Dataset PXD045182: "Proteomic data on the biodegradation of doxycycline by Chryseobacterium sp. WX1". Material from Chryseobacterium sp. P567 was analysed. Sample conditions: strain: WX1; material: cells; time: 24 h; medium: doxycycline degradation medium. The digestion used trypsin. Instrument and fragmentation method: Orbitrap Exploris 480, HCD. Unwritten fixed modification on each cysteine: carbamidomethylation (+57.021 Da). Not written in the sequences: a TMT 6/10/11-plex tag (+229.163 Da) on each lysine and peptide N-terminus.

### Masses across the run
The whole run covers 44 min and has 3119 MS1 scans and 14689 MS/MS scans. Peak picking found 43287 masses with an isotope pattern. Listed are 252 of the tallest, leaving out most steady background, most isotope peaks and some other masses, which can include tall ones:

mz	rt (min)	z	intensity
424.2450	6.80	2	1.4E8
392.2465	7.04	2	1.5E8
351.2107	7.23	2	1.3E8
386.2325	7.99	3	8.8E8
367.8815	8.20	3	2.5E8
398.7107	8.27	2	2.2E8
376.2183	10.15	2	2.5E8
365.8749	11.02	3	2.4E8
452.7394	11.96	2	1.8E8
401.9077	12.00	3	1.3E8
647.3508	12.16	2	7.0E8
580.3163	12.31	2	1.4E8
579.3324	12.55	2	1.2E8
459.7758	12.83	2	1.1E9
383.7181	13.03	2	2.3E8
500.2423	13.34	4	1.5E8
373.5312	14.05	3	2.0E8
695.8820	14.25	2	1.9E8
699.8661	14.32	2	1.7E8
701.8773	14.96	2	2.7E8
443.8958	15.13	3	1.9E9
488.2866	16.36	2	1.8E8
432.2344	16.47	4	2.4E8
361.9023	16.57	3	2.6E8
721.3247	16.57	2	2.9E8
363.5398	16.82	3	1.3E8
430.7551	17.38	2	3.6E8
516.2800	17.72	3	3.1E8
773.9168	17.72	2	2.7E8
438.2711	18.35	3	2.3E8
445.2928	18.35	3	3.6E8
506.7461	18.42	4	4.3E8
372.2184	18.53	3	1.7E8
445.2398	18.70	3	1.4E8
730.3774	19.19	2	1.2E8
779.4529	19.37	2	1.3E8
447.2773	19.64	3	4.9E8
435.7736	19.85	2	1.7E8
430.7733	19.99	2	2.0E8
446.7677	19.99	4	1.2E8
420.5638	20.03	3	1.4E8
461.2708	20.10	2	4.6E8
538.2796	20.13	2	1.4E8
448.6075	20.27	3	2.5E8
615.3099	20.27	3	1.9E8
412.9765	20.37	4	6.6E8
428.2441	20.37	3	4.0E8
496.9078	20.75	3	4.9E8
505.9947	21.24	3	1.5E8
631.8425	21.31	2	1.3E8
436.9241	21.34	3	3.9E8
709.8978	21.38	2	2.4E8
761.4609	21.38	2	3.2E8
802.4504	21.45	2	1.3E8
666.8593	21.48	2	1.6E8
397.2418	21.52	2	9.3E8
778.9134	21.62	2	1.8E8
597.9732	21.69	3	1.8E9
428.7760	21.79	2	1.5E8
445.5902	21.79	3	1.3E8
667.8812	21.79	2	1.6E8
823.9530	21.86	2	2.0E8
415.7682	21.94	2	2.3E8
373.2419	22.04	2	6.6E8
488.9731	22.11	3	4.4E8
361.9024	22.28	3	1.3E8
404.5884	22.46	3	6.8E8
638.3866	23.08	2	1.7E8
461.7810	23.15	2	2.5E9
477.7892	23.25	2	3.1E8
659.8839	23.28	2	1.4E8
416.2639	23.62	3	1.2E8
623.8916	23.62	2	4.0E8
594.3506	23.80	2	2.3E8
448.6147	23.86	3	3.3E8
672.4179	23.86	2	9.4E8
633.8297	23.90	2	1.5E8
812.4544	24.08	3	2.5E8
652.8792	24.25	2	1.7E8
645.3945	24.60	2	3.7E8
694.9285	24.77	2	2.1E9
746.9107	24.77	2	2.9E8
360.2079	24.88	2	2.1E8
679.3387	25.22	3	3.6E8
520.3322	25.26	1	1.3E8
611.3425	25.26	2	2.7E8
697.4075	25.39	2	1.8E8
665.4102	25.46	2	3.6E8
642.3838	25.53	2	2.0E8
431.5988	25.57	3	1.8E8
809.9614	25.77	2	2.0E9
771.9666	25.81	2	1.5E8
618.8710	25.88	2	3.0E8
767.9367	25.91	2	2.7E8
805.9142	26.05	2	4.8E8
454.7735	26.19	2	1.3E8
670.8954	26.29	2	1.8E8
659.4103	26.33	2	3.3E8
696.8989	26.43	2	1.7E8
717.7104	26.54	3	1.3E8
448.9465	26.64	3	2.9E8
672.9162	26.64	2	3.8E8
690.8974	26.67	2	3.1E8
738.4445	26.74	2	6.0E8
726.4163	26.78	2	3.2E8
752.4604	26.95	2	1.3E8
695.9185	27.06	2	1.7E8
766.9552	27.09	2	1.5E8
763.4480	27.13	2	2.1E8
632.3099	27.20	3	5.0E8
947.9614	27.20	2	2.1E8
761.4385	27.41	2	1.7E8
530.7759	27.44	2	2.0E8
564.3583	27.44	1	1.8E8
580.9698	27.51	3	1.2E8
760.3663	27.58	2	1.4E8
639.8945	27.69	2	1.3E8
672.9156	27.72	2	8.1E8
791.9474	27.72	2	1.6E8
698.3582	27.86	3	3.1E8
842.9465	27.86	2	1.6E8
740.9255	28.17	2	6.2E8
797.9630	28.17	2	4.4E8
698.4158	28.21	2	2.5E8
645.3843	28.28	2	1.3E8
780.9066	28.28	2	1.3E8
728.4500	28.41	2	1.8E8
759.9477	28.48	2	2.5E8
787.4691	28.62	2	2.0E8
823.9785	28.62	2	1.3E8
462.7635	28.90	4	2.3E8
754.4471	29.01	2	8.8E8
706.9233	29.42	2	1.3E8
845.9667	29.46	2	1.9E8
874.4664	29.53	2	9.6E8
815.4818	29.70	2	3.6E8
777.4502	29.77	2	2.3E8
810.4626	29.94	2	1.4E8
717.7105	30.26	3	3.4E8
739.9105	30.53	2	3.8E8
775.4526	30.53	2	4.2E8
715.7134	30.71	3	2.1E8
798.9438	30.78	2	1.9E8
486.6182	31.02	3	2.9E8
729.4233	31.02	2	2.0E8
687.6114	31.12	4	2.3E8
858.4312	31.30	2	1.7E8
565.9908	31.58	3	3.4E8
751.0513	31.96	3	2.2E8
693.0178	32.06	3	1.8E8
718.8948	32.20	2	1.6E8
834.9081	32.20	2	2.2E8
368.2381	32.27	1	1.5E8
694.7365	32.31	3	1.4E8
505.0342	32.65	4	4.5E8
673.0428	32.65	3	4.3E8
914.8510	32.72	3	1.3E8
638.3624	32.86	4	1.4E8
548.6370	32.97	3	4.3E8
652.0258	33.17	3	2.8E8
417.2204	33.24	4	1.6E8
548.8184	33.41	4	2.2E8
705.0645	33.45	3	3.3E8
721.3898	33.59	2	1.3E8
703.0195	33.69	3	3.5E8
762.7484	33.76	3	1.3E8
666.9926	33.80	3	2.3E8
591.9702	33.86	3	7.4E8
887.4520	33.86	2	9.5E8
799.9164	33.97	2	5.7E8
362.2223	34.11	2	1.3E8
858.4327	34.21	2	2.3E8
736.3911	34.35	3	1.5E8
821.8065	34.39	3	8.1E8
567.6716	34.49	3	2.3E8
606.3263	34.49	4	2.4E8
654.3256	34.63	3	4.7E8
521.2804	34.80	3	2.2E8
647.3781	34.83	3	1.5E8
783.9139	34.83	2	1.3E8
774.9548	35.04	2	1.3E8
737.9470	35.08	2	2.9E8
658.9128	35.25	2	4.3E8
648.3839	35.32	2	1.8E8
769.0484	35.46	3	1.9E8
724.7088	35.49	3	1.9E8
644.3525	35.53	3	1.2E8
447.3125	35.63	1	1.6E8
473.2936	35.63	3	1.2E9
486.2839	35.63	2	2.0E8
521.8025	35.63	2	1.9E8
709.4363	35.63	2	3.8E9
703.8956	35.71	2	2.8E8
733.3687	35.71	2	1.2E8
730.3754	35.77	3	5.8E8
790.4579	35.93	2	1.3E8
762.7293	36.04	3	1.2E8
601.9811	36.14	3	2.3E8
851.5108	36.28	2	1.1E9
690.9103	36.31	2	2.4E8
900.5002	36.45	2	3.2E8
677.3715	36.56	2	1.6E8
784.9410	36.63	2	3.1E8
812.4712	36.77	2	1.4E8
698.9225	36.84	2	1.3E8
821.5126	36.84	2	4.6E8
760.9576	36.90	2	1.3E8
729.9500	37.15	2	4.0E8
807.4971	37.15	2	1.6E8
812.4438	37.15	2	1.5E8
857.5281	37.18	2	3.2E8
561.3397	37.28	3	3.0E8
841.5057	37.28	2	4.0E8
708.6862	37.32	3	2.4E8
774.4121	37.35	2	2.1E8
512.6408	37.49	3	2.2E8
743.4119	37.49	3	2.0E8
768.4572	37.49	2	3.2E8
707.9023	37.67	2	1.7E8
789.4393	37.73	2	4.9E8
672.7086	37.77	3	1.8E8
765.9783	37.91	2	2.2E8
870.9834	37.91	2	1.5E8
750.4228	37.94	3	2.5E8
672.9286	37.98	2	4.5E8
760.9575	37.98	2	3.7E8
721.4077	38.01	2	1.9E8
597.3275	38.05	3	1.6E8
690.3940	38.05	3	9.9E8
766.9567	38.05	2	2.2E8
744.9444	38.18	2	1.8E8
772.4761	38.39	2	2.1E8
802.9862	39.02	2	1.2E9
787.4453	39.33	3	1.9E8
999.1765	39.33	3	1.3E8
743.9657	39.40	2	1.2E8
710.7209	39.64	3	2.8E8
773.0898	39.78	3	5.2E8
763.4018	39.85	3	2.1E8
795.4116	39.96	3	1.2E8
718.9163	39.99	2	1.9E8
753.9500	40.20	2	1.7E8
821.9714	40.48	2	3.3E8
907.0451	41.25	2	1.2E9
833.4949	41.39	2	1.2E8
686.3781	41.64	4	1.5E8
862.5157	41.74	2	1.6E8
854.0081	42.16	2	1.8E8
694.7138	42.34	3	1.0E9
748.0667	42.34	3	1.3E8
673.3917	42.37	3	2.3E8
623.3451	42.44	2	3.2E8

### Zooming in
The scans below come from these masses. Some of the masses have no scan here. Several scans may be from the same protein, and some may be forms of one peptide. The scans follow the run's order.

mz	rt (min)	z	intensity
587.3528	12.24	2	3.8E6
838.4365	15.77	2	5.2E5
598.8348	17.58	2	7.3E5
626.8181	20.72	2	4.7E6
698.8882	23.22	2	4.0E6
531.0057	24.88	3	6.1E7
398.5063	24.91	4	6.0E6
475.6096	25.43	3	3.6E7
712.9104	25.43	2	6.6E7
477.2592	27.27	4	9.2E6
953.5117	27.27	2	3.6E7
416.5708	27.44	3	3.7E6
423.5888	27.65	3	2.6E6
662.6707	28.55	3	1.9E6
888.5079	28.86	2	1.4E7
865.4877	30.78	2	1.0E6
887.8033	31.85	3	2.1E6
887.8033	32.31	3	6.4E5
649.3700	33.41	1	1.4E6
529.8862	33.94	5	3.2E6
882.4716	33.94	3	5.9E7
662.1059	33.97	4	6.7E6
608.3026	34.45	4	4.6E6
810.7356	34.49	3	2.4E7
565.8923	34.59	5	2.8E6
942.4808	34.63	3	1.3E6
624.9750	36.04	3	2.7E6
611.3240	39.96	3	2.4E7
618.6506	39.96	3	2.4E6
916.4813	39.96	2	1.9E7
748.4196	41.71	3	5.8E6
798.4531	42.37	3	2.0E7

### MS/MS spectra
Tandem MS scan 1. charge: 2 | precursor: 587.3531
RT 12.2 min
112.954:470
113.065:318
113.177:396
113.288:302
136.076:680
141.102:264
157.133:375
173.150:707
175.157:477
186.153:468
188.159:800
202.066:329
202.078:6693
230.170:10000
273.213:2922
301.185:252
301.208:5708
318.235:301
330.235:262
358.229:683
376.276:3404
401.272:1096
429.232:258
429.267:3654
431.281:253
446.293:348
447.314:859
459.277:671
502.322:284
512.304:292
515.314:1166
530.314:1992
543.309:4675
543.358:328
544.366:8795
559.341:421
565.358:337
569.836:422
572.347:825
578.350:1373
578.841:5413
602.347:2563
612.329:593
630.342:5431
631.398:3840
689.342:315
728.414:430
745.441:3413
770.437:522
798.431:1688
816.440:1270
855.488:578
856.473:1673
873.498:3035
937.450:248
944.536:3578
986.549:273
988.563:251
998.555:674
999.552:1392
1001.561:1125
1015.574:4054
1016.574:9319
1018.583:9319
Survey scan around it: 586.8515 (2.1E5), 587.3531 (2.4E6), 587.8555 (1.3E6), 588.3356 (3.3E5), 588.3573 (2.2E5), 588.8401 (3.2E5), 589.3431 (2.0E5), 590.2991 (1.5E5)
Interpreted peaks: 230.170 [tag ion] | 544.366 [y3] | 301.208 [b1] | 630.342 [b4] | 578.841 [precursor-NH3^2] | 543.309 [b3] | 631.398 [y4] | 429.267 [b2] | 745.441 [y5] | 376.276 [y1] | 873.498 [y6] | 273.213 [a1] | 602.347 [a4] | 798.431 [b6] | 856.473 [y6-NH3] | 578.350 [precursor-H2O^2] | 515.314 [a3] | 401.272 [a2] | 447.314 [y2] | 612.329 [b4-H2O] | 855.488 [y6-H2O] | 770.437 [a6] | 728.414 [y5-NH3]
ID: AQNSPAK
Probability: 0.99
From: SdiA-regulated family protein (EU348_14110, A0A411DPH9, Chryseobacterium indologenes)

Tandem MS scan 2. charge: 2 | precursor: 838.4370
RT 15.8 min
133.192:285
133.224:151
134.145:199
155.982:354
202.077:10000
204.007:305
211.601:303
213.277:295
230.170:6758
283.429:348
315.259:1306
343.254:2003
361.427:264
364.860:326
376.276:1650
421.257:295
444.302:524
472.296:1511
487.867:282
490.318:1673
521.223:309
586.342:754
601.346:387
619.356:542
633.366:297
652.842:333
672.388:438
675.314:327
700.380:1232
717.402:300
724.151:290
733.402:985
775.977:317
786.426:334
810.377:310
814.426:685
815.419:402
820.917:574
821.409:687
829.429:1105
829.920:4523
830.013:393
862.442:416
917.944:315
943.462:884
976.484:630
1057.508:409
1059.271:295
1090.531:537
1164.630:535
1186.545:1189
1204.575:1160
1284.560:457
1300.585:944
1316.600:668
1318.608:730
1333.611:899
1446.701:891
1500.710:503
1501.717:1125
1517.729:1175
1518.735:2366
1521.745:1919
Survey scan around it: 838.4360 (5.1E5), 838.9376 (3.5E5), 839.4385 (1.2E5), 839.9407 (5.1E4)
Interpreted peaks: 230.170 [tag ion] | 829.920 [precursor-NH3^2] | 343.254 [b1] | 490.318 [y2] | 376.276 [y1] | 472.296 [b2] | 315.259 [a1] | 700.380 [b4] | 1186.545 [b8] | 1204.575 [y8] | 829.429 [precursor-H2O^2] | 733.402 [y4] | 1300.585 [b9] | 1333.611 [y9] | 943.462 [b6] | 586.342 [b3] | 814.426 [b5] | 1316.600 [y9-NH3] | 976.484 [y6] | 619.356 [y3] | 1090.531 [y7] | 444.302 [a2] | 672.388 [a4] | 862.442 [y5] | 1057.508 [b7] | 601.346 [y3-H2O] | 786.426 [a5]
ID: LENNNENENK
Probability: 0.99
From: Translocation/assembly module TamB (EU348_15215, A0A411DQ54, Chryseobacterium indologenes)

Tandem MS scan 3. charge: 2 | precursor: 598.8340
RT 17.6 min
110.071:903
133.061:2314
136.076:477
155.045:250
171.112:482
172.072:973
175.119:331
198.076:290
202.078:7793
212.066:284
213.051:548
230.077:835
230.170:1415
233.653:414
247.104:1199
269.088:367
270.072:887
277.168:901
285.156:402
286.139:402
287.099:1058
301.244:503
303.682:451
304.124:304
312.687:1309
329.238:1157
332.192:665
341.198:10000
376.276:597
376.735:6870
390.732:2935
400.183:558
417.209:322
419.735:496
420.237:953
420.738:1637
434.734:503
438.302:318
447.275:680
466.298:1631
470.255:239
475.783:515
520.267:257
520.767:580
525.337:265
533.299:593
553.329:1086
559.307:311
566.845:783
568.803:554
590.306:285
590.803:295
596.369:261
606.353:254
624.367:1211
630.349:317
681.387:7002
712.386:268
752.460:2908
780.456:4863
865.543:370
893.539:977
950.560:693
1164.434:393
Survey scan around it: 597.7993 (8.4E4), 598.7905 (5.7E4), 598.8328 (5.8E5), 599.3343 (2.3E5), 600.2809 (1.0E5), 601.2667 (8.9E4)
Interpreted peaks: 341.198 [b5^2] | 681.387 [b5] | 780.456 [b6] | 390.732 [b6^2] | 752.460 [a6] | 133.061 [y1] | 466.298 [b2] | 230.170 [tag ion] | 624.367 [b4] | 247.104 [y2] | 329.238 [b1] | 553.329 [b3] | 287.099 [y3-NH3] | 893.539 [b7] | 172.072 [int(GN)] | 110.071 [imm. H] | 230.077 [y2-NH3] | 950.560 [b8] | 447.275 [b7^2] | 332.192 [b5-H2O^2] | 400.183 [y4-NH3] | 475.783 [b8^2] | 301.244 [a1] | 171.112 [int(LG)] | 285.156 [int(LGN)] | 865.543 [a7] | 417.209 [y4] | 438.302 [a2] | 304.124 [y3] | 525.337 [a3] | 596.369 [a4] | 606.353 [b4-H2O]
ID: VHSAGVLGNN
Probability: 0.99
From: Translocation/assembly module TamB (EU348_15215, A0A411DQ54, Chryseobacterium indologenes)

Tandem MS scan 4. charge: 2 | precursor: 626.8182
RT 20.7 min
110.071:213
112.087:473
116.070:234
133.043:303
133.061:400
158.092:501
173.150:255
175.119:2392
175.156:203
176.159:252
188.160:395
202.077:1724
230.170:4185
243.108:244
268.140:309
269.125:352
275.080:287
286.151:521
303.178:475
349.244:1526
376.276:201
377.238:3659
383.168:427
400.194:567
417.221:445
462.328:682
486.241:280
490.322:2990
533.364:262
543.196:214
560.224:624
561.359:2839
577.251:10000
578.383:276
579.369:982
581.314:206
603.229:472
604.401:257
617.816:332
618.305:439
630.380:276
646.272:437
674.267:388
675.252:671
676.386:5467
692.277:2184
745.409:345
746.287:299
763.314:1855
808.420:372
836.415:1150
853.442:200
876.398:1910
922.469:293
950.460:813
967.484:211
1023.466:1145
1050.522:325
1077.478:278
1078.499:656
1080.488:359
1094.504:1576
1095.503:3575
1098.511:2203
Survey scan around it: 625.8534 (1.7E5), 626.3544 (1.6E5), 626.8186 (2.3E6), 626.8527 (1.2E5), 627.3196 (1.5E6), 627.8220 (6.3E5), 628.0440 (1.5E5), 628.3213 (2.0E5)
Interpreted peaks: 577.251 [y4] | 676.386 [b4] | 230.170 [tag ion] | 377.238 [b1] | 490.322 [b2] | 561.359 [b3] | 175.119 [y1] | 692.277 [y5] | 876.398 [y7] | 763.314 [y6] | 349.244 [a1] | 836.415 [b5] | 950.460 [b6] | 462.328 [a2] | 675.252 [y5-NH3] | 560.224 [y4-NH3] | 400.194 [y3-NH3] | 286.151 [y2-NH3] | 158.092 [y1-NH3] | 303.178 [y2] | 112.087 [imm. R-NH3] | 417.221 [y3] | 618.305 [precursor-NH3^2] | 808.420 [a5] | 617.816 [precursor-H2O^2] | 133.043 [imm. C(cam)] | 746.287 [y6-NH3] | 922.469 [a6] | 275.080 [int(CN)] | 533.364 [a3] | 243.108 [int(NQ)]
ID: FIAN(+0.98)CNQR
Probability: 0.99
From: Acyl-CoA carboxylase subunit beta (EU348_13850, A0A411DPF5, Chryseobacterium indologenes)

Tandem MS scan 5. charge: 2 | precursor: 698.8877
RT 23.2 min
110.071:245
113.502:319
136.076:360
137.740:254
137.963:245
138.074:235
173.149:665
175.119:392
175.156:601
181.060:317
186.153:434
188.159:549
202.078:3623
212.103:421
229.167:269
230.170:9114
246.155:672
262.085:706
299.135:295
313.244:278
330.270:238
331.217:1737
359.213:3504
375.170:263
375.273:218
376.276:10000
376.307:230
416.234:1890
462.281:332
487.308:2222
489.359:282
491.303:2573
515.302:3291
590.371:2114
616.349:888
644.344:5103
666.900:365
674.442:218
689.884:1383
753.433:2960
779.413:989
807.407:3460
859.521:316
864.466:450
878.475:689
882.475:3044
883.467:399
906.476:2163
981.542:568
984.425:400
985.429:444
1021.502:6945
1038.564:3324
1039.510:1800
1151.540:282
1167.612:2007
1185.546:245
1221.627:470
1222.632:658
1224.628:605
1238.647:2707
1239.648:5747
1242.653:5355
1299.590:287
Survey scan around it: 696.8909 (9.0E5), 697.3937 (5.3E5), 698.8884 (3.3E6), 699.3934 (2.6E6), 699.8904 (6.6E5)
Interpreted peaks: 376.276 [y1] | 230.170 [tag ion] | 1021.502 [b7] | 644.344 [b4] | 359.213 [b1] | 807.407 [b5] | 1038.564 [y7] | 515.302 [b3] | 882.475 [y5] | 753.433 [y4] | 491.303 [y2] | 487.308 [a3] | 906.476 [b6] | 590.371 [y3] | 416.234 [b2] | 331.217 [a1] | 689.884 [precursor-H2O^2] | 779.413 [a5] | 616.349 [a4] | 878.475 [a6] | 981.542 [y6] | 864.466 [y5-H2O] | 136.076 [imm. Y]
ID: EGVEYVDK
Probability: 0.99
From: Phospholipase C, phosphocholine-specific (EU348_01440, A0A411DHY5, Chryseobacterium indologenes)

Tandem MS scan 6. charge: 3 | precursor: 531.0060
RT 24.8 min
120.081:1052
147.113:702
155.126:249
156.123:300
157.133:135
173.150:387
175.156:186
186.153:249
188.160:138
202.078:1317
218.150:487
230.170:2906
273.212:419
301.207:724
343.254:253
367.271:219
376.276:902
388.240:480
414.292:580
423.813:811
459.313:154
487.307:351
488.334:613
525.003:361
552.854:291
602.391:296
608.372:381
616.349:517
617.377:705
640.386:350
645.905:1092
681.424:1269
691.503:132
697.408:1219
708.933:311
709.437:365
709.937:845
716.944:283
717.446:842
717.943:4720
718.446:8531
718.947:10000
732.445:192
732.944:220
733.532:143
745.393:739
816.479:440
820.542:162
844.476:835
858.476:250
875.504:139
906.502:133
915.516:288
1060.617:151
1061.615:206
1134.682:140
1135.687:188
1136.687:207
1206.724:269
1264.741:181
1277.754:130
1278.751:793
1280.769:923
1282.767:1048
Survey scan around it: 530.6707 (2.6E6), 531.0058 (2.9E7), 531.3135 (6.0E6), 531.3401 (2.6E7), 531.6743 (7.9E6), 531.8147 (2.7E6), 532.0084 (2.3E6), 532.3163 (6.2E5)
Interpreted peaks: 230.170 [tag ion] | 645.905 [y7^2] | 376.276 [y1] | 423.813 [y3^2] | 745.393 [b5] | 301.207 [b1] | 488.334 [y4^2] | 616.349 [b4] | 388.240 [b2] | 273.212 [a1] | 608.372 [b7^2] | 525.003 [precursor-H2O^3] | 487.307 [b3] | 602.391 [y6^2] | 552.854 [y5^2] | 858.476 [b6] | 367.271 [y2^2] | 459.313 [a3] | 733.532 [y2]
ID: ASVEELKK
Probability: 0.99
From: SDR family oxidoreductase (EU348_02605, A0A411DIK6, Chryseobacterium indologenes)

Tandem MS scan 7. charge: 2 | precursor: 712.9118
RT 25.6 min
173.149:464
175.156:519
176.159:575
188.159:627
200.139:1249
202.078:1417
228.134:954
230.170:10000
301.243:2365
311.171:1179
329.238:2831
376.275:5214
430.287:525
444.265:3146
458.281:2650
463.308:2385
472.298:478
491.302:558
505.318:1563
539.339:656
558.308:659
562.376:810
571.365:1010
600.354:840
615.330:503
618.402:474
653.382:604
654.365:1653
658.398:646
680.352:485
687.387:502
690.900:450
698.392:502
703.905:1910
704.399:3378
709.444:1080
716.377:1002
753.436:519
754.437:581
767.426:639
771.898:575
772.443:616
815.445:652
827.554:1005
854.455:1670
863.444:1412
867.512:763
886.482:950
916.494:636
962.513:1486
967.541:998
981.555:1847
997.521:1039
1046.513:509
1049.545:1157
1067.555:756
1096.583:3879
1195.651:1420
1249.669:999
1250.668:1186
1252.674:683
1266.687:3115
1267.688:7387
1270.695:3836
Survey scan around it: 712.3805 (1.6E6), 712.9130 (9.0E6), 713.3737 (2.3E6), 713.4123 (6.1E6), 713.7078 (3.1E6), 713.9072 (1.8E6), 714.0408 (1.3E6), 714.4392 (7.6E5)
Interpreted peaks: 230.170 [tag ion] | 376.275 [y1] | 1096.583 [y8] | 704.399 [precursor-NH3^2] | 444.265 [b2] | 329.238 [b1] | 463.308 [y2] | 301.243 [a1] | 703.905 [precursor-H2O^2] | 981.555 [y7] | 962.513 [b7] | 863.444 [b6] | 1049.545 [b8] | 709.444 [y4] | 716.377 [b5] | 562.376 [y3] | 867.512 [y6] | 558.308 [b3] | 615.330 [b4]
ID: VDNGTFVSK
Probability: 0.98
From: Translocation/assembly module TamB (EU348_15215, A0A411DQ54, Chryseobacterium indologenes)

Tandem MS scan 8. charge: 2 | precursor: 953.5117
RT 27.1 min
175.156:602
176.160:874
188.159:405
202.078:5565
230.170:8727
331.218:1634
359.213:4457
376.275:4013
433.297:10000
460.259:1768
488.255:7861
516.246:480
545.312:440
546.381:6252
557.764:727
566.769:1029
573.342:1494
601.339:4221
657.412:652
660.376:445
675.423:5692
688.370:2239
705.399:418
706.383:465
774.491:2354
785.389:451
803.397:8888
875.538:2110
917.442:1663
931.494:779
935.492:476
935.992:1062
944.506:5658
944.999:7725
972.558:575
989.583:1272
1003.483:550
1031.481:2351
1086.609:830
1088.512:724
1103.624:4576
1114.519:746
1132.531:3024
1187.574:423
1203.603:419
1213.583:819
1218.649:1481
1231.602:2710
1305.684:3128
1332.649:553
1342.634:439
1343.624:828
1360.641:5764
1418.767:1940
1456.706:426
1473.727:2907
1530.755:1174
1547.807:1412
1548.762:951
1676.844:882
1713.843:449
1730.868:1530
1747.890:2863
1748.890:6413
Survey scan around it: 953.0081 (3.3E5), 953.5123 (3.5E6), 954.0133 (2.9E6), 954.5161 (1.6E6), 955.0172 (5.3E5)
Interpreted peaks: 433.297 [y2] | 803.397 [b5] | 230.170 [tag ion] | 488.255 [b2] | 944.999 [precursor-NH3^2] | 546.381 [y3] | 1360.641 [b10] | 675.423 [y4] | 944.506 [precursor-H2O^2] | 1103.624 [y8] | 359.213 [b1] | 601.339 [b3] | 376.275 [y1] | 1305.684 [y10] | 1132.531 [b8] | 1473.727 [b11] | 1231.602 [b9] | 774.491 [y5] | 1031.481 [b7] | 688.370 [b4] | 875.538 [y6] | 1418.767 [y11] | 460.259 [a2] | 917.442 [b6] | 331.218 [a1] | 573.342 [a3] | 1218.649 [y9] | 1547.807 [y12] | 989.583 [y7] | 1530.755 [b12] | 1343.624 [b10-NH3] | 1213.583 [b9-H2O] | 1114.519 [b8-H2O] | 657.412 [y4-H2O] | 972.558 [y7-NH3] | 1332.649 [a10] | 1003.483 [a7] | 785.389 [b5-H2O] | 660.376 [a4] | 1342.634 [b10-H2O] | 1456.706 [b11-NH3] | 1203.603 [a9]
ID: EEISDNNTVEIGK
Probability: 0.99
From: Uncharacterized protein (EU348_07130, A0A411DKS0, Chryseobacterium indologenes)

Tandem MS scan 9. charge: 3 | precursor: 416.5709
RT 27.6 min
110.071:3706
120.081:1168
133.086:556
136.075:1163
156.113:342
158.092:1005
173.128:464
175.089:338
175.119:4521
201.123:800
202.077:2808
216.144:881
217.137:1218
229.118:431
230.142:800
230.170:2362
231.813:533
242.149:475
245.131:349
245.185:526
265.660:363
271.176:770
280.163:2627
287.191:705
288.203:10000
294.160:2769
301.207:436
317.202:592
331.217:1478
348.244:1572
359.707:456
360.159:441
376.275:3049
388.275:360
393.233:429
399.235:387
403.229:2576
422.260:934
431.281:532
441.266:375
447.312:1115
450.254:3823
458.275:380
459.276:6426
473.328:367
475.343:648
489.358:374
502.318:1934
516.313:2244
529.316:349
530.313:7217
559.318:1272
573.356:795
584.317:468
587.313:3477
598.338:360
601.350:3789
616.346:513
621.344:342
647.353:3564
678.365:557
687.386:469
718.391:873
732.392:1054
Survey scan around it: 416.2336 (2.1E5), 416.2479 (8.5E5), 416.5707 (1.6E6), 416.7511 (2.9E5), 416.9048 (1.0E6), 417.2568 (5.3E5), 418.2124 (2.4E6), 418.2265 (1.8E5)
Interpreted peaks: 288.203 [y2] | 530.313 [b3] | 459.276 [b2] | 175.119 [y1] | 601.350 [b4] | 647.353 [y5] | 403.229 [y3] | 230.170 [tag ion] | 516.313 [y4] | 502.318 [a3] | 331.217 [b1] | 217.137 [int(MI-CO)] | 732.392 [b5] | 158.092 [y1-NH3] | 718.391 [y6] | 201.123 [int(ID-CO)] | 573.356 [a4] | 271.176 [y2-NH3] | 431.281 [a2] | 360.159 [int(MID)] | 229.118 [int(ID)] | 441.266 [b2-H2O] | 245.131 [int(MI)]
ID: TQAAMIDLR
Probability: 0.99
From: SDR family oxidoreductase (EU348_02605, A0A411DIK6, Chryseobacterium indologenes)

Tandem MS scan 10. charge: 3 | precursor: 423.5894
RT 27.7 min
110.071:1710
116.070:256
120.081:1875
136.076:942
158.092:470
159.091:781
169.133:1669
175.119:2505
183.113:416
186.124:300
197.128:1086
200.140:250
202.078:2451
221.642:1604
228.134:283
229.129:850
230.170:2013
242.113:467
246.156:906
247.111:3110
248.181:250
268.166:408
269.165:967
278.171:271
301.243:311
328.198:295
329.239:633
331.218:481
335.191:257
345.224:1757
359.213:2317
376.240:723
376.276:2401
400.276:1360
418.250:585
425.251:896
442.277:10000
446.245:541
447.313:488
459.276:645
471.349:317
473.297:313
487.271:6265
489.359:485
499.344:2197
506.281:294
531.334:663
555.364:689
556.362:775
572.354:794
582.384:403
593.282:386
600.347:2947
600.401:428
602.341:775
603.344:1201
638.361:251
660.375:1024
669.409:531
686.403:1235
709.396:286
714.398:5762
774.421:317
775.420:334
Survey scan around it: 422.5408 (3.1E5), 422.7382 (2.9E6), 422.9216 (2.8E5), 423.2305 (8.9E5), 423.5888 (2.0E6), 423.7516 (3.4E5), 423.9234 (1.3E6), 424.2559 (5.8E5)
Interpreted peaks: 442.277 [y4] | 487.271 [b2] | 714.398 [b4] | 175.119 [y1] | 359.213 [b1] | 230.170 [tag ion] | 345.224 [y3] | 169.133 [int(PV-CO)] | 221.642 [y4^2] | 686.403 [a4] | 197.128 [int(PV)] | 246.156 [y2] | 425.251 [y4-NH3] | 229.129 [y2-NH3] | 555.364 [y5] | 459.276 [a2] | 669.409 [y6] | 331.218 [a1] | 158.092 [y1-NH3] | 268.166 [int(PVA)] | 328.198 [y3-NH3] | 228.134 [int(LN)] | 200.140 [int(LN-CO)]
ID: EQLNIPVAR
Probability: 0.99
From: RNA polymerase sigma-54 factor (rpoN, A0A411DJT4, Chryseobacterium indologenes)

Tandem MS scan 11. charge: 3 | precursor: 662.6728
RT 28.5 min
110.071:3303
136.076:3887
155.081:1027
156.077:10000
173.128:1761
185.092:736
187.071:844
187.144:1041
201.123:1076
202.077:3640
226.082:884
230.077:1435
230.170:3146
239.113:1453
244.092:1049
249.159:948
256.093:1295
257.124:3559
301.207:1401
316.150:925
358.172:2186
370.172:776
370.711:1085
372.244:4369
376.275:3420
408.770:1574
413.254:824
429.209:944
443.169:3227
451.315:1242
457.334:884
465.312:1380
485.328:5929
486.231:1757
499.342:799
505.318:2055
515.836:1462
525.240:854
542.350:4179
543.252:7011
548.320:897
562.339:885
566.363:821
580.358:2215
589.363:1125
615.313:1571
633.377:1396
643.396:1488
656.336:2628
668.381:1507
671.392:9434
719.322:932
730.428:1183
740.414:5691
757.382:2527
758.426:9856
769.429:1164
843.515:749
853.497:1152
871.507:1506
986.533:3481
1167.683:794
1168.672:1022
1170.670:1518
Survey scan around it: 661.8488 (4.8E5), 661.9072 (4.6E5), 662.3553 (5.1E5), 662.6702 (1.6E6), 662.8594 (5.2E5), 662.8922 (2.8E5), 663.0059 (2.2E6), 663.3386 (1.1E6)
Interpreted peaks: 156.077 [y1] | 758.426 [b6] | 671.392 [b5] | 543.252 [y6] | 485.328 [b3] | 740.414 [b6-H2O] | 372.244 [b2] | 542.350 [b4] | 257.124 [y2] | 986.533 [b8] | 110.071 [imm. H] | 230.170 [tag ion] | 656.336 [y7] | 757.382 [y8] | 358.172 [y3] | 173.128 [int(SI-CO)] | 486.231 [y5] | 871.507 [b7] | 643.396 [a5] | 239.113 [y2-H2O] | 230.077 [int(DN)] | 301.207 [b1] | 730.428 [a6] | 853.497 [b7-H2O] | 201.123 [int(SI)] | 244.092 [int(NE)] | 429.209 [y4] | 316.150 [int(SID)] | 226.082 [int(NE-H2O)] | 457.334 [a3] | 525.240 [y6-H2O] | 187.071 [int(GE)] | 843.515 [a7]
ID: AAIGESIDNETLGGATTH
Probability: 0.99
From: Acyl-CoA carboxylase subunit beta (EU348_13850, A0A411DPF5, Chryseobacterium indologenes)

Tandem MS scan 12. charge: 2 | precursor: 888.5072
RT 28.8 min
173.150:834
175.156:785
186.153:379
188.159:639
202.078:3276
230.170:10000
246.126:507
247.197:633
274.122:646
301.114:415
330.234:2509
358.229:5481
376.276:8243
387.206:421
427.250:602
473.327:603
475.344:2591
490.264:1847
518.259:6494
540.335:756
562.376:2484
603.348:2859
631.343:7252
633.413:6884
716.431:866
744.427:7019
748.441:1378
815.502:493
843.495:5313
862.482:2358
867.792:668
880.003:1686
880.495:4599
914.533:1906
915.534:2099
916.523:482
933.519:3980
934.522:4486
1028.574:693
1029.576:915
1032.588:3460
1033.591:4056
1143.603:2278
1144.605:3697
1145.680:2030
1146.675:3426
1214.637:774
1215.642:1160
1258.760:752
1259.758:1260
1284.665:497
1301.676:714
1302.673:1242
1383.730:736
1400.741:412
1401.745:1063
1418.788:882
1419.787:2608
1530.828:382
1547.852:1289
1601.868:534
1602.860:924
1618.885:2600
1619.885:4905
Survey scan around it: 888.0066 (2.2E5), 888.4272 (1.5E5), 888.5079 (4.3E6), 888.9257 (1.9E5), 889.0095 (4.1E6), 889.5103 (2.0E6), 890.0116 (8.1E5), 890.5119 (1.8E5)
Interpreted peaks: 230.170 [tag ion] | 376.276 [y1] | 631.343 [b3] | 744.427 [b4] | 633.413 [y4] | 518.259 [b2] | 358.229 [b1] | 843.495 [b5] | 934.522 [y7 iso1] | 1033.591 [y8 iso1] | 933.519 [y7] | 1032.588 [y8] | 603.348 [a3] | 475.344 [y2] | 330.234 [a1] | 562.376 [y3] | 862.482 [y6] | 1143.603 [b8] | 915.534 [b6 iso1] | 1145.680 [y9] | 914.533 [b6] | 490.264 [a2] | 880.003 [precursor-NH3^2] | 748.441 [y5] | 1215.642 [b9 iso1] | 1418.788 [y11] | 716.431 [a4] | 1214.637 [b9] | 1258.760 [y10] | 1301.676 [b10] | 1028.574 [b7] | 274.122 [int(CI)] | 246.126 [int(CI-CO)] | 815.502 [a5] | 387.206 [int(CII)] | 301.114 [int(AND)] | 1400.741 [b11]
ID: QCIIVANDASVK
Probability: 0.99
From: Acyl-CoA carboxylase subunit beta (EU348_13850, A0A411DPF5, Chryseobacterium indologenes)

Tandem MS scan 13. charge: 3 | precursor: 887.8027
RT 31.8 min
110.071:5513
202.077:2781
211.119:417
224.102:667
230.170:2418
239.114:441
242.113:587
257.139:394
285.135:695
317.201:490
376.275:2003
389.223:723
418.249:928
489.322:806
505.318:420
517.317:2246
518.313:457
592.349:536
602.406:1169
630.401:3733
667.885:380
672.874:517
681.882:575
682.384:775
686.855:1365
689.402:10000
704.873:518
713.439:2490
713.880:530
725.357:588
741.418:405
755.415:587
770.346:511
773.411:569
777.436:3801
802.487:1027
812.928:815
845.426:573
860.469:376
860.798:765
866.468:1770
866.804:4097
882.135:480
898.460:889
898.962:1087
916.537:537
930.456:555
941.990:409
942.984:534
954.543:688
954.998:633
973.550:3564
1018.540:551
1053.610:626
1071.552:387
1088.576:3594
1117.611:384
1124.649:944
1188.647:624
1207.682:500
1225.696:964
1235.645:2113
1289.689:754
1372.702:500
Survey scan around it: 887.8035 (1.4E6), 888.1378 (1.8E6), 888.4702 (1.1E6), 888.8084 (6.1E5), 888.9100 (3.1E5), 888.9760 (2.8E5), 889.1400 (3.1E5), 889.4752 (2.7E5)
Interpreted peaks: 689.402 [y4] | 110.071 [imm. H] | 866.804 [precursor-CH4SO^3 iso1] | 777.436 [b5] | 630.401 [b4] | 1088.576 [y8] | 973.550 [y7] | 713.439 [b5-CH4SO] | 230.170 [tag ion] | 517.317 [b3] | 1235.645 [y9] | 376.275 [y1] | 866.468 [precursor-CH4SO^3] | 686.855 [y10^2] | 602.406 [a4] | 802.487 [y5] | 1225.696 [b11-CH4SO] | 1124.649 [b10-CH4SO] | 418.249 [b2] | 489.322 [a3] | 1289.689 [b11] | 285.135 [int(HF)] | 954.543 [b8-CH4SO] | 224.102 [int(PGS-H2O)] | 1053.610 [b9-CH4SO] | 1188.647 [b10] | 242.113 [int(PGS)] | 930.456 [b16^2] | 1018.540 [b8] | 916.537 [y6] | 592.349 [y3] | 942.984 [y16^2] | 713.880 [b12^2] | 704.873 [b12-H2O^2] | 1372.702 [y10] | 317.201 [b1] | 239.114 [int(TH)] | 505.318 [y2] | 211.119 [int(TH-CO)] | 257.139 [int(HF-CO)] | 1071.552 [y8-NH3] | 1117.611 [b9]
ID: STVIM(+15.99)PGSVATHFN(+0.98)GNIPSEK
Probability: 0.99
From: SDR family oxidoreductase (EU348_02605, A0A411DIK6, Chryseobacterium indologenes)

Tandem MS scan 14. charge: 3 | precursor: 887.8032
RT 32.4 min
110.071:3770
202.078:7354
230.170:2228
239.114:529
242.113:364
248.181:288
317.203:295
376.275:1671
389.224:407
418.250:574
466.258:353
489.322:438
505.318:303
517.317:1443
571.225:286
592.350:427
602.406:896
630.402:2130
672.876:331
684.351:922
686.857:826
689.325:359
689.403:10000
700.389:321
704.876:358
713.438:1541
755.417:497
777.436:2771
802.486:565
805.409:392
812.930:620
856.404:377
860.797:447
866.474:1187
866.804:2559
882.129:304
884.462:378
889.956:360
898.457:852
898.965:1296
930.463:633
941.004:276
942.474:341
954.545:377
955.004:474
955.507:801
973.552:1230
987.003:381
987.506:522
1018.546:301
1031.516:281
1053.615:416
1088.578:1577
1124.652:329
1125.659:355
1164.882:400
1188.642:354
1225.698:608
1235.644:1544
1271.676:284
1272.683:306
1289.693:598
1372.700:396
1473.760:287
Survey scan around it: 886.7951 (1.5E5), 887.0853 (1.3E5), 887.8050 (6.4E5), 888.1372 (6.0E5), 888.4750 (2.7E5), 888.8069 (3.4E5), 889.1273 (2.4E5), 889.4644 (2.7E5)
The same precursor as scan 13. Shared peaks include scan 13's y3, y4, y5, y7, y8, y9, y10 and y10^2.
Interpreted peaks: 689.403 [y4] | 110.071 [imm. H] | 777.436 [b5] | 866.804 [precursor-CH4SO^3 iso1] | 230.170 [tag ion] | 630.402 [b4] | 376.275 [y1] | 1088.578 [y8] | 1235.644 [y9] | 713.438 [b5-CH4SO] | 517.317 [b3] | 973.552 [y7] | 866.474 [precursor-CH4SO^3] | 602.406 [a4] | 686.857 [y10^2] | 930.463 [b16^2] | 1225.698 [b11-CH4SO] | 1289.693 [b11] | 418.250 [b2] | 802.486 [y5] | 239.114 [int(TH)] | 987.506 [b17^2 iso1] | 489.322 [a3] | 592.350 [y3] | 1053.615 [b9-CH4SO] | 1372.700 [y10] | 987.003 [b17^2] | 954.545 [b8-CH4SO] | 242.113 [int(PGS)] | 704.876 [b12-H2O^2] | 1125.659 [b10-CH4SO iso1] | 1188.642 [b10] | 1124.652 [b10-CH4SO] | 1272.683 [b11-H2O iso1] | 882.129 [precursor-NH3^3] | 505.318 [y2] | 1018.546 [b8] | 317.203 [b1] | 1473.760 [y11] | 1271.676 [b11-H2O]
ID: STVIM(+15.99)PGSVATHFN(+0.98)GNIPSEK
Probability: 0.99
From: SDR family oxidoreductase (EU348_02605, A0A411DIK6, Chryseobacterium indologenes)

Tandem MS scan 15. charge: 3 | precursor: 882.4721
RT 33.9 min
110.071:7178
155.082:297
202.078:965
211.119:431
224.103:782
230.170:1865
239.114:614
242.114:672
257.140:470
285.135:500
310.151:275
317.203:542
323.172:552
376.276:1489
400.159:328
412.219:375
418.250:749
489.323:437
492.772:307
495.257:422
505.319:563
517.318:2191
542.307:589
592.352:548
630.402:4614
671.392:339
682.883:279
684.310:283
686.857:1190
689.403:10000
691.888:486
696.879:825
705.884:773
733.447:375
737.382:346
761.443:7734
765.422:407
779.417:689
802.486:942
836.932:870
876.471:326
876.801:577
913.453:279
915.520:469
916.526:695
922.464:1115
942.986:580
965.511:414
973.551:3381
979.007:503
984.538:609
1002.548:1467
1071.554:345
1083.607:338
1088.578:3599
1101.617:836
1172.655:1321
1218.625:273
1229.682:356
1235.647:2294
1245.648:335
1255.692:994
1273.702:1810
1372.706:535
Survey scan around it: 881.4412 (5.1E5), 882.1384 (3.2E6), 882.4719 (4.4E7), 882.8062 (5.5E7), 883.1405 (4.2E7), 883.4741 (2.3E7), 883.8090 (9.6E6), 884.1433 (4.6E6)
Relative to scan 13, the neutral mass is about 15.99 Da lighter. Shared peaks include scan 13's y5, y6, y7, y8, y9, y10, y10^2 and y16^2. Moved by the same mass: that scan's b5 to 761.443, b8 to 1002.548, b9 to 1101.617, b10 to 1172.655, b11 to 1273.702.
Interpreted peaks: 689.403 [y4] | 761.443 [b5] | 110.071 [imm. H] | 630.402 [b4] | 1088.578 [y8] | 973.551 [y7] | 1235.647 [y9] | 517.318 [b3] | 230.170 [tag ion] | 1273.702 [b11] | 376.276 [y1] | 1002.548 [b8] | 1172.655 [b10] | 686.857 [y10^2] | 922.464 [b16^2] | 1255.692 [b11-H2O] | 802.486 [y5] | 836.932 [b14^2] | 1101.617 [b9] | 696.879 [b12-H2O^2] | 224.103 [int(PGS-H2O)] | 705.884 [b12^2] | 418.250 [b2] | 916.526 [y6] | 779.417 [b13^2] | 242.114 [int(PGS)] | 239.114 [int(TH)] | 984.538 [b8-H2O] | 942.986 [y16^2] | 876.801 [precursor-NH3^3] | 505.319 [y2] | 592.352 [y3] | 317.203 [b1] | 1372.706 [y10] | 979.007 [b17^2] | 285.135 [int(HF)] | 257.140 [int(HF-CO)] | 915.520 [b7] | 489.323 [a3] | 211.119 [int(TH-CO)] | 733.447 [a5] | 412.219 [int(NIPS)] | 737.382 [y11^2] | 1071.554 [y8-NH3] | 671.392 [y4-H2O] | 1083.607 [b9-H2O] | 400.159 [int(HFN(+0.98))] | 876.471 [precursor-H2O^3] | 155.082 [int(PG)] | 913.453 [b16-H2O^2] | 310.151 [int(ATH)] | 1218.625 [y9-NH3]
ID: STVIMPGSVATHFN(+0.98)GNIPSEK
Probability: 0.99
From: SDR family oxidoreductase (EU348_02605, A0A411DIK6, Chryseobacterium indologenes)

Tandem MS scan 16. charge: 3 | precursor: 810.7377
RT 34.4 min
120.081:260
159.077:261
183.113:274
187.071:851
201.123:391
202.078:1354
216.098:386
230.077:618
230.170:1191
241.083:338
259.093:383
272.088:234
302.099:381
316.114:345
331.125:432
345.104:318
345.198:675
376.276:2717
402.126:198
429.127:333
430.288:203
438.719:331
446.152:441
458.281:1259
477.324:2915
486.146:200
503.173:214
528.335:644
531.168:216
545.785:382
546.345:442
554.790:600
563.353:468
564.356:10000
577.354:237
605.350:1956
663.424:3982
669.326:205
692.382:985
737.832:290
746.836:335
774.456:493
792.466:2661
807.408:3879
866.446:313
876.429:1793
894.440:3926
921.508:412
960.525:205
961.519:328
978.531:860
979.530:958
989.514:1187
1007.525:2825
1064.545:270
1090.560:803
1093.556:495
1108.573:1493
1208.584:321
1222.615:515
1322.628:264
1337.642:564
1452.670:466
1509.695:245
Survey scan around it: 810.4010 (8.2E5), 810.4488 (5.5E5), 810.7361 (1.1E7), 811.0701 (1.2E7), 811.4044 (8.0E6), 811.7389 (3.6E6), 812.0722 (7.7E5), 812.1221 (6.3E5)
Interpreted peaks: 564.356 [y3] | 663.424 [y4] | 894.440 [b6] | 807.408 [b5] | 477.324 [y2] | 1007.525 [b7] | 376.276 [y1] | 792.466 [y5] | 605.350 [b3] | 876.429 [b6-H2O] | 1108.573 [b8] | 458.281 [b2] | 230.170 [tag ion] | 989.514 [b7-H2O] | 692.382 [b4] | 979.530 [a7] | 978.531 [y7] | 187.071 [int(GE)] | 1090.560 [b8-H2O] | 345.198 [b1] | 230.077 [int(ND)] | 1337.642 [b10] | 1222.615 [b9] | 1093.556 [y8] | 774.456 [y5-H2O] | 1452.670 [b11] | 546.345 [y3-H2O] | 446.152 [int(TNDD)] | 331.125 [int(TND)] | 921.508 [y6] | 201.123 [int(SL)] | 216.098 [int(TN)] | 259.093 [int(EE)] | 302.099 [int(DGE)] | 316.114 [int(GEE)] | 241.083 [int(EE-H2O)] | 1208.584 [y9] | 345.104 [int(NDD)] | 866.446 [a6] | 183.113 [int(SL-H2O)] | 1322.628 [y10] | 159.077 [int(GE-CO)] | 120.081 [imm. F] | 1509.695 [b12] | 577.354 [a3] | 960.525 [y7-H2O] | 430.288 [a2] | 402.126 [int(NDDG)]
ID: DLFSDSLTNDDGEEVSTK
Probability: 0.99
From: RNA polymerase sigma-54 factor (rpoN, A0A411DJT4, Chryseobacterium indologenes)

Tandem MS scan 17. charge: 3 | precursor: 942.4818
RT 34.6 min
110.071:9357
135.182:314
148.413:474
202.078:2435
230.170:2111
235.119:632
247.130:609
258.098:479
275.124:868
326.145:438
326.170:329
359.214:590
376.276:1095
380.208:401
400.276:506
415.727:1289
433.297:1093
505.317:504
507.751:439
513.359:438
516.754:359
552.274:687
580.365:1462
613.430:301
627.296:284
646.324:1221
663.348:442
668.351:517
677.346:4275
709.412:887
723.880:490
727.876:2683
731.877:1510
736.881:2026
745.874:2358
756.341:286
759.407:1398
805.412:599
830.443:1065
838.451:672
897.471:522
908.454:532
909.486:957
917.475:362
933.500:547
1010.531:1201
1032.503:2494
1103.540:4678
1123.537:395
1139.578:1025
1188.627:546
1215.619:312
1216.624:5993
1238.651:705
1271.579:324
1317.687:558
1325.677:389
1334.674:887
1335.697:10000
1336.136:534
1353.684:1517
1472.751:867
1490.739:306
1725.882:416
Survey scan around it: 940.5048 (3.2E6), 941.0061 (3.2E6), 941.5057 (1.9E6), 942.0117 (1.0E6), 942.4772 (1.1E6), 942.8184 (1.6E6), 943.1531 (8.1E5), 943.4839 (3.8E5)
Interpreted peaks: 1335.697 [y10] | 110.071 [imm. H] | 1216.624 [b10] | 1103.540 [b9] | 677.346 [b11^2] | 727.876 [y11-H2O^2] | 1032.503 [b8] | 745.874 [b12^2] | 230.170 [tag ion] | 736.881 [y11^2] | 1353.684 [b11] | 580.365 [y3] | 759.407 [b5] | 646.324 [b4] | 1010.531 [y7] | 376.276 [y1] | 433.297 [y2] | 830.443 [b6] | 1139.578 [y8] | 909.486 [y6] | 709.412 [y4] | 275.124 [int(HH)] | 1472.751 [y11] | 1238.651 [y9] | 838.451 [y5] | 235.119 [int(HP)] | 247.130 [int(HH-CO)] | 805.412 [y12^2] | 359.214 [b1] | 1317.687 [y10-H2O] | 1188.627 [a10] | 908.454 [b15^2] | 897.471 [y14^2] | 668.351 [y10^2] | 1123.537 [b19^2] | 917.475 [b7] | 326.170 [int(PVE)] | 1490.739 [b12] | 627.296 [int(PVETAE)]
ID: EASELASDAIHHPVETAEEFGK
Probability: 0.99
From: Translocation/assembly module TamB (EU348_15215, A0A411DQ54, Chryseobacterium indologenes)

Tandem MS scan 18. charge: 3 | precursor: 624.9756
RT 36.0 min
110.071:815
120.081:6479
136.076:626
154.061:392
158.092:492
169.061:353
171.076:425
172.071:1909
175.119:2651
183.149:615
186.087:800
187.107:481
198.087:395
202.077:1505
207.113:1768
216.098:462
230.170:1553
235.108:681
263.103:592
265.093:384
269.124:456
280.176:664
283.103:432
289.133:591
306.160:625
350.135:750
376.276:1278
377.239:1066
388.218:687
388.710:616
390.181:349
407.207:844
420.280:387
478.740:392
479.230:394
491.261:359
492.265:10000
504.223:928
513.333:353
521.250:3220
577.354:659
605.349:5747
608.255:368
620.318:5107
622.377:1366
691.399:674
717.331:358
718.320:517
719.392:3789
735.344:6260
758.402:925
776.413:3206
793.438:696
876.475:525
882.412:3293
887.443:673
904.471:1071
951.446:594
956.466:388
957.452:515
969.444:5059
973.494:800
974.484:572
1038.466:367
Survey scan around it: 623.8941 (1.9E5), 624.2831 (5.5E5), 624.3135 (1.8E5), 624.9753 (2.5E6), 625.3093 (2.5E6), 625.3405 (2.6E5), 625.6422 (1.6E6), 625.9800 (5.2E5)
Interpreted peaks: 492.265 [b2] | 120.081 [imm. F] | 735.344 [y6] | 605.349 [b3] | 620.318 [y5] | 969.444 [y8] | 719.392 [b4] | 882.412 [y7] | 521.250 [y4] | 776.413 [b5] | 175.119 [y1] | 172.071 [int(NG)] | 207.113 [int(SF-CO)] | 230.170 [tag ion] | 904.471 [b6] | 377.239 [b1] | 504.223 [y4-NH3] | 758.402 [b5-H2O] | 407.207 [y3] | 973.494 [b7-H2O] | 186.087 [int(GQ)] | 350.135 [int(SFD)] | 235.108 [int(SF)] | 691.399 [a4] | 887.443 [b6-NH3] | 577.354 [a3] | 306.160 [y2] | 263.103 [int(FD)] | 289.133 [y2-NH3] | 974.484 [b7-NH3] | 876.475 [a6] | 718.320 [y6-NH3] | 158.092 [y1-NH3] | 216.098 [int(QS)] | 198.087 [int(QS-H2O)] | 717.331 [y6-H2O] | 390.181 [y3-NH3]
ID: FDLNGQSFDVNTMR
Probability: 0.60
Other candidates: FDINGQSFDVNTMR 0.40
From: Translocation/assembly module TamB (EU348_15215, A0A411DQ54, Chryseobacterium indologenes)

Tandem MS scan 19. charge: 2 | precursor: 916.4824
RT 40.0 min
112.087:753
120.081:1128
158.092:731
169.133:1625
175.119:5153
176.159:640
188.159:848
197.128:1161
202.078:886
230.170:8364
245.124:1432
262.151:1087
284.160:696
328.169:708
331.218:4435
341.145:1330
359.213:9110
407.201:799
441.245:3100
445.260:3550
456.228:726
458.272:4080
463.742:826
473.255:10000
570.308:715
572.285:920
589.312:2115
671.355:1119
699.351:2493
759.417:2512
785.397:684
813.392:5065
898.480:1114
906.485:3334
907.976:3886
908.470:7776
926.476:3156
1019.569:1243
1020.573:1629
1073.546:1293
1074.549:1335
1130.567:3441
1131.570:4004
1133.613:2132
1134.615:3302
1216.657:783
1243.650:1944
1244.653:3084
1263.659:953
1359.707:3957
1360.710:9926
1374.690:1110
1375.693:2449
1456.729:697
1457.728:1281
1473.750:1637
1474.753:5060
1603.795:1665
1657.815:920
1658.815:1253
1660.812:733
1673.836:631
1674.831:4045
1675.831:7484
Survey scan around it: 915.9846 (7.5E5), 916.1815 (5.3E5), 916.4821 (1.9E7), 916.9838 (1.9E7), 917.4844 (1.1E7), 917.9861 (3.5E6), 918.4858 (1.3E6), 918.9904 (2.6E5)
Interpreted peaks: 473.255 [b2] | 359.213 [b1] | 230.170 [tag ion] | 908.470 [b6-H2O] | 175.119 [y1] | 813.392 [b5] | 331.218 [a1] | 458.272 [y4] | 1131.570 [b8 iso1] | 1359.707 [y12] | 907.976 [precursor-NH3^2] | 445.260 [a2] | 1130.567 [b8] | 906.485 [y8] | 926.476 [b6] | 441.245 [y4-NH3] | 1244.653 [y11-H2O] | 759.417 [y7] | 699.351 [b4] | 1133.613 [y10] | 589.312 [y5] | 1243.650 [b9] | 1473.750 [y13] | 169.133 [int(PV-CO)] | 245.124 [y2-NH3] | 1074.549 [b7 iso1] | 341.145 [int(NPE)] | 1073.546 [b7] | 1019.569 [y9] | 197.128 [int(PV)] | 120.081 [imm. F] | 671.355 [y12-H2O^2] | 898.480 [a6] | 1374.690 [b10] | 262.151 [y2] | 572.285 [y5-NH3] | 112.087 [imm. R-NH3] | 158.092 [y1-NH3] | 456.228 [b2-NH3] | 570.308 [b3] | 328.169 [int(MPV)] | 1456.729 [y13-NH3] | 284.160 [int(PVS)] | 785.397 [a5]
ID: ENPENIFGIMPVSR
Probability: 0.99
From: Acyl-CoA carboxylase subunit beta (EU348_13850, A0A411DPF5, Chryseobacterium indologenes)

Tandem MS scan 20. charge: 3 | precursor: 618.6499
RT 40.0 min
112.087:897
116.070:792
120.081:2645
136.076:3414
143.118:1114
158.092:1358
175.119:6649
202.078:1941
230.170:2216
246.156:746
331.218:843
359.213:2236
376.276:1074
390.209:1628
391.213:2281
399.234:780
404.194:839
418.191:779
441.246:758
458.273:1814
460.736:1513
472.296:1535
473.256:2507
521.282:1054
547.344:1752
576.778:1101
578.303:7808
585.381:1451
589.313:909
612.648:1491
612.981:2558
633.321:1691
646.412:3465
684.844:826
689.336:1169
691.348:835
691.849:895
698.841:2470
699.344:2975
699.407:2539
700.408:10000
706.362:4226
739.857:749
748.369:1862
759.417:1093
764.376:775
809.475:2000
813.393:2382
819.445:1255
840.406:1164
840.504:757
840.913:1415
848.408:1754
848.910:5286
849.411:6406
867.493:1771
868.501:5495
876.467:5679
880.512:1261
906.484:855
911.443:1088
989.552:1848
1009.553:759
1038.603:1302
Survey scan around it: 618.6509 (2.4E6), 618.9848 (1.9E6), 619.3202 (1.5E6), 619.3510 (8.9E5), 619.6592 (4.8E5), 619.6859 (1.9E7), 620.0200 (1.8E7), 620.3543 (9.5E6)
Interpreted peaks: no ion series assigned
ID: unknown

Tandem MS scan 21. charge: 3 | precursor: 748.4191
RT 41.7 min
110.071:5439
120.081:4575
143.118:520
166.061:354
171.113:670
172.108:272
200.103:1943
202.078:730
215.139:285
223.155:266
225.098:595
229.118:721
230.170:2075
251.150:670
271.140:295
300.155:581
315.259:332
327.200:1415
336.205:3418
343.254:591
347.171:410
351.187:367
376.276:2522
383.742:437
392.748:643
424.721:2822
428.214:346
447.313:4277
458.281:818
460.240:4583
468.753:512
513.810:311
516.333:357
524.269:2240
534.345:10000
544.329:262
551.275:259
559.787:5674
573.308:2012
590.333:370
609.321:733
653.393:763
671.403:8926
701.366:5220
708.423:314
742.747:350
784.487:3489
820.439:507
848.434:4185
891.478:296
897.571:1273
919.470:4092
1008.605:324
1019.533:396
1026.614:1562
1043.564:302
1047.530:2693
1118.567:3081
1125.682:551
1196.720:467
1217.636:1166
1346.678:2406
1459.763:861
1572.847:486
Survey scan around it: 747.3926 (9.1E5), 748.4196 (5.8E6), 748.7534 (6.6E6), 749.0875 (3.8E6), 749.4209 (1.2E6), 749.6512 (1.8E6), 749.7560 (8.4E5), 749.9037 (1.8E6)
Interpreted peaks: 534.345 [y3] | 671.403 [y4] | 110.071 [imm. H] | 701.366 [b4] | 120.081 [imm. F] | 447.313 [y2] | 848.434 [b5] | 919.470 [b6] | 784.487 [y5] | 336.205 [y4^2] | 1118.567 [b8] | 1047.530 [b7] | 376.276 [y1] | 1346.678 [b10] | 230.170 [tag ion] | 573.308 [b3] | 200.103 [int(AQ)] | 1026.614 [y7] | 327.200 [y4-H2O^2] | 897.571 [y6] | 1217.636 [b9] | 1459.763 [b11] | 458.281 [b2] | 653.393 [y4-H2O] | 229.118 [int(VE)] | 171.113 [int(AV)] | 251.150 [int(IH)] | 392.748 [y5^2] | 225.098 [int(HS)] | 343.254 [b1] | 300.155 [int(AVE)] | 1125.682 [y8] | 143.118 [int(AV-CO)] | 820.439 [a5] | 1572.847 [b12] | 1196.720 [y9] | 383.742 [y5-H2O^2] | 347.171 [int(QFA)] | 1019.533 [a7] | 516.333 [y3-H2O] | 742.747 [precursor-NH3^3] | 428.214 [int(QAVE)] | 315.259 [a1] | 1008.605 [y7-H2O] | 513.810 [y7^2] | 891.478 [a6] | 271.140 [int(AQA)] | 172.108 [int(AQ-CO)] | 223.155 [int(IH-CO)]
ID: IDDQFAQAVEIIHSAK
Probability: 0.99
From: KpsF/GutQ family sugar-phosphate isomerase (EG352_04755, A0AAD0YU15, Chryseobacterium indologenes)

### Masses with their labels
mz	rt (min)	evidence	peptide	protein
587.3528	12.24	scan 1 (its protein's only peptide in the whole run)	AQNSPAK	SdiA-regulated family protein (A0A411DPH9) (rests on one peptide)
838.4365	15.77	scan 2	LENNNENENK	Translocation/assembly module TamB (A0A411DQ54)
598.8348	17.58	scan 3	VHSAGVLGNN	Translocation/assembly module TamB (A0A411DQ54)
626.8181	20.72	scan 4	FIAN(+0.98)CNQR	Acyl-CoA carboxylase subunit beta (A0A411DPF5)
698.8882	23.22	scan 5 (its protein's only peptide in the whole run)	EGVEYVDK	Phospholipase C, phosphocholine-specific (A0A411DHY5) (rests on one peptide)
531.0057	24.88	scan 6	ASVEELKK	SDR family oxidoreductase (A0A411DIK6)
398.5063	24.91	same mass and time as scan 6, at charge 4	ASVEELKK	SDR family oxidoreductase (A0A411DIK6)
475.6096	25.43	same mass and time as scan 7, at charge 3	VDNGTFVSK	Translocation/assembly module TamB (A0A411DQ54)
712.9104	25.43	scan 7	VDNGTFVSK	Translocation/assembly module TamB (A0A411DQ54)
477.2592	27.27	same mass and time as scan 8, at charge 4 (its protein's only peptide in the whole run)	EEISDNNTVEIGK	Uncharacterized protein (A0A411DKS0) (rests on one peptide)
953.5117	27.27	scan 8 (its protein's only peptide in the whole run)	EEISDNNTVEIGK	Uncharacterized protein (A0A411DKS0) (rests on one peptide)
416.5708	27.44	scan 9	TQAAMIDLR	SDR family oxidoreductase (A0A411DIK6)
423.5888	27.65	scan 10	EQLNIPVAR	rpoN
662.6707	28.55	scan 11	AAIGESIDNETLGGATTH	Acyl-CoA carboxylase subunit beta (A0A411DPF5)
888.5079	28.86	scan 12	QCIIVANDASVK	Acyl-CoA carboxylase subunit beta (A0A411DPF5)
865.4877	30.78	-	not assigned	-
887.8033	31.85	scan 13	STVIM(+15.99)PGSVATHFN(+0.98)GNIPSEK	SDR family oxidoreductase (A0A411DIK6)
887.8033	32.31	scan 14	STVIM(+15.99)PGSVATHFN(+0.98)GNIPSEK	SDR family oxidoreductase (A0A411DIK6)
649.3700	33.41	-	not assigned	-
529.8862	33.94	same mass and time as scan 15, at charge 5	STVIMPGSVATHFN(+0.98)GNIPSEK	SDR family oxidoreductase (A0A411DIK6)
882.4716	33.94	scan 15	STVIMPGSVATHFN(+0.98)GNIPSEK	SDR family oxidoreductase (A0A411DIK6)
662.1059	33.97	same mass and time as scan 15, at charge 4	STVIMPGSVATHFN(+0.98)GNIPSEK	SDR family oxidoreductase (A0A411DIK6)
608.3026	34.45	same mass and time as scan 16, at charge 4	DLFSDSLTNDDGEEVSTK	rpoN
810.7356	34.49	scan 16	DLFSDSLTNDDGEEVSTK	rpoN
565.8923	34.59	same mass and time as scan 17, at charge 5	EASELASDAIHHPVETAEEFGK	Translocation/assembly module TamB (A0A411DQ54)
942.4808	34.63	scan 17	EASELASDAIHHPVETAEEFGK	Translocation/assembly module TamB (A0A411DQ54)
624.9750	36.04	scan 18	FDLNGQSFDVNTMR (I or L uncertain)	Translocation/assembly module TamB (A0A411DQ54)
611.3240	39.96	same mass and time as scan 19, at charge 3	ENPENIFGIMPVSR	Acyl-CoA carboxylase subunit beta (A0A411DPF5)
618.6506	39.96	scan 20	not assigned	-
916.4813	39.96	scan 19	ENPENIFGIMPVSR	Acyl-CoA carboxylase subunit beta (A0A411DPF5)
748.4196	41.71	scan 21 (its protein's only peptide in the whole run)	IDDQFAQAVEIIHSAK	KpsF/GutQ family sugar-phosphate isomerase (A0AAD0YU15) (rests on one peptide)
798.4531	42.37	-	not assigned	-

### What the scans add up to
- Scans 2, 3, 7, 17 and 18: 5 peptides of Translocation/assembly module TamB (EU348_15215, A0A411DQ54, Chryseobacterium indologenes). These scans cover residues 4-13, 41-62, 517-530, 1024-1033 and 1307-1315 of its 1596 residues.
- Scans 4, 11, 12 and 19: 4 peptides of Acyl-CoA carboxylase subunit beta (EU348_13850, A0A411DPF5, Chryseobacterium indologenes). These scans cover residues 94-105, 213-230, 276-289 and 365-372 of its 542 residues.
- Scans 6, 9, 13, 14 and 15: 3 peptides of SDR family oxidoreductase (EU348_02605, A0A411DIK6, Chryseobacterium indologenes). These scans cover residues 122-129, 163-171 and 177-197 of its 235 residues.
- Scans 10 and 16: 2 peptides of RNA polymerase sigma-54 factor (rpoN, A0A411DJT4, Chryseobacterium indologenes). These scans cover residues 412-429 and 474-482 of its 487 residues.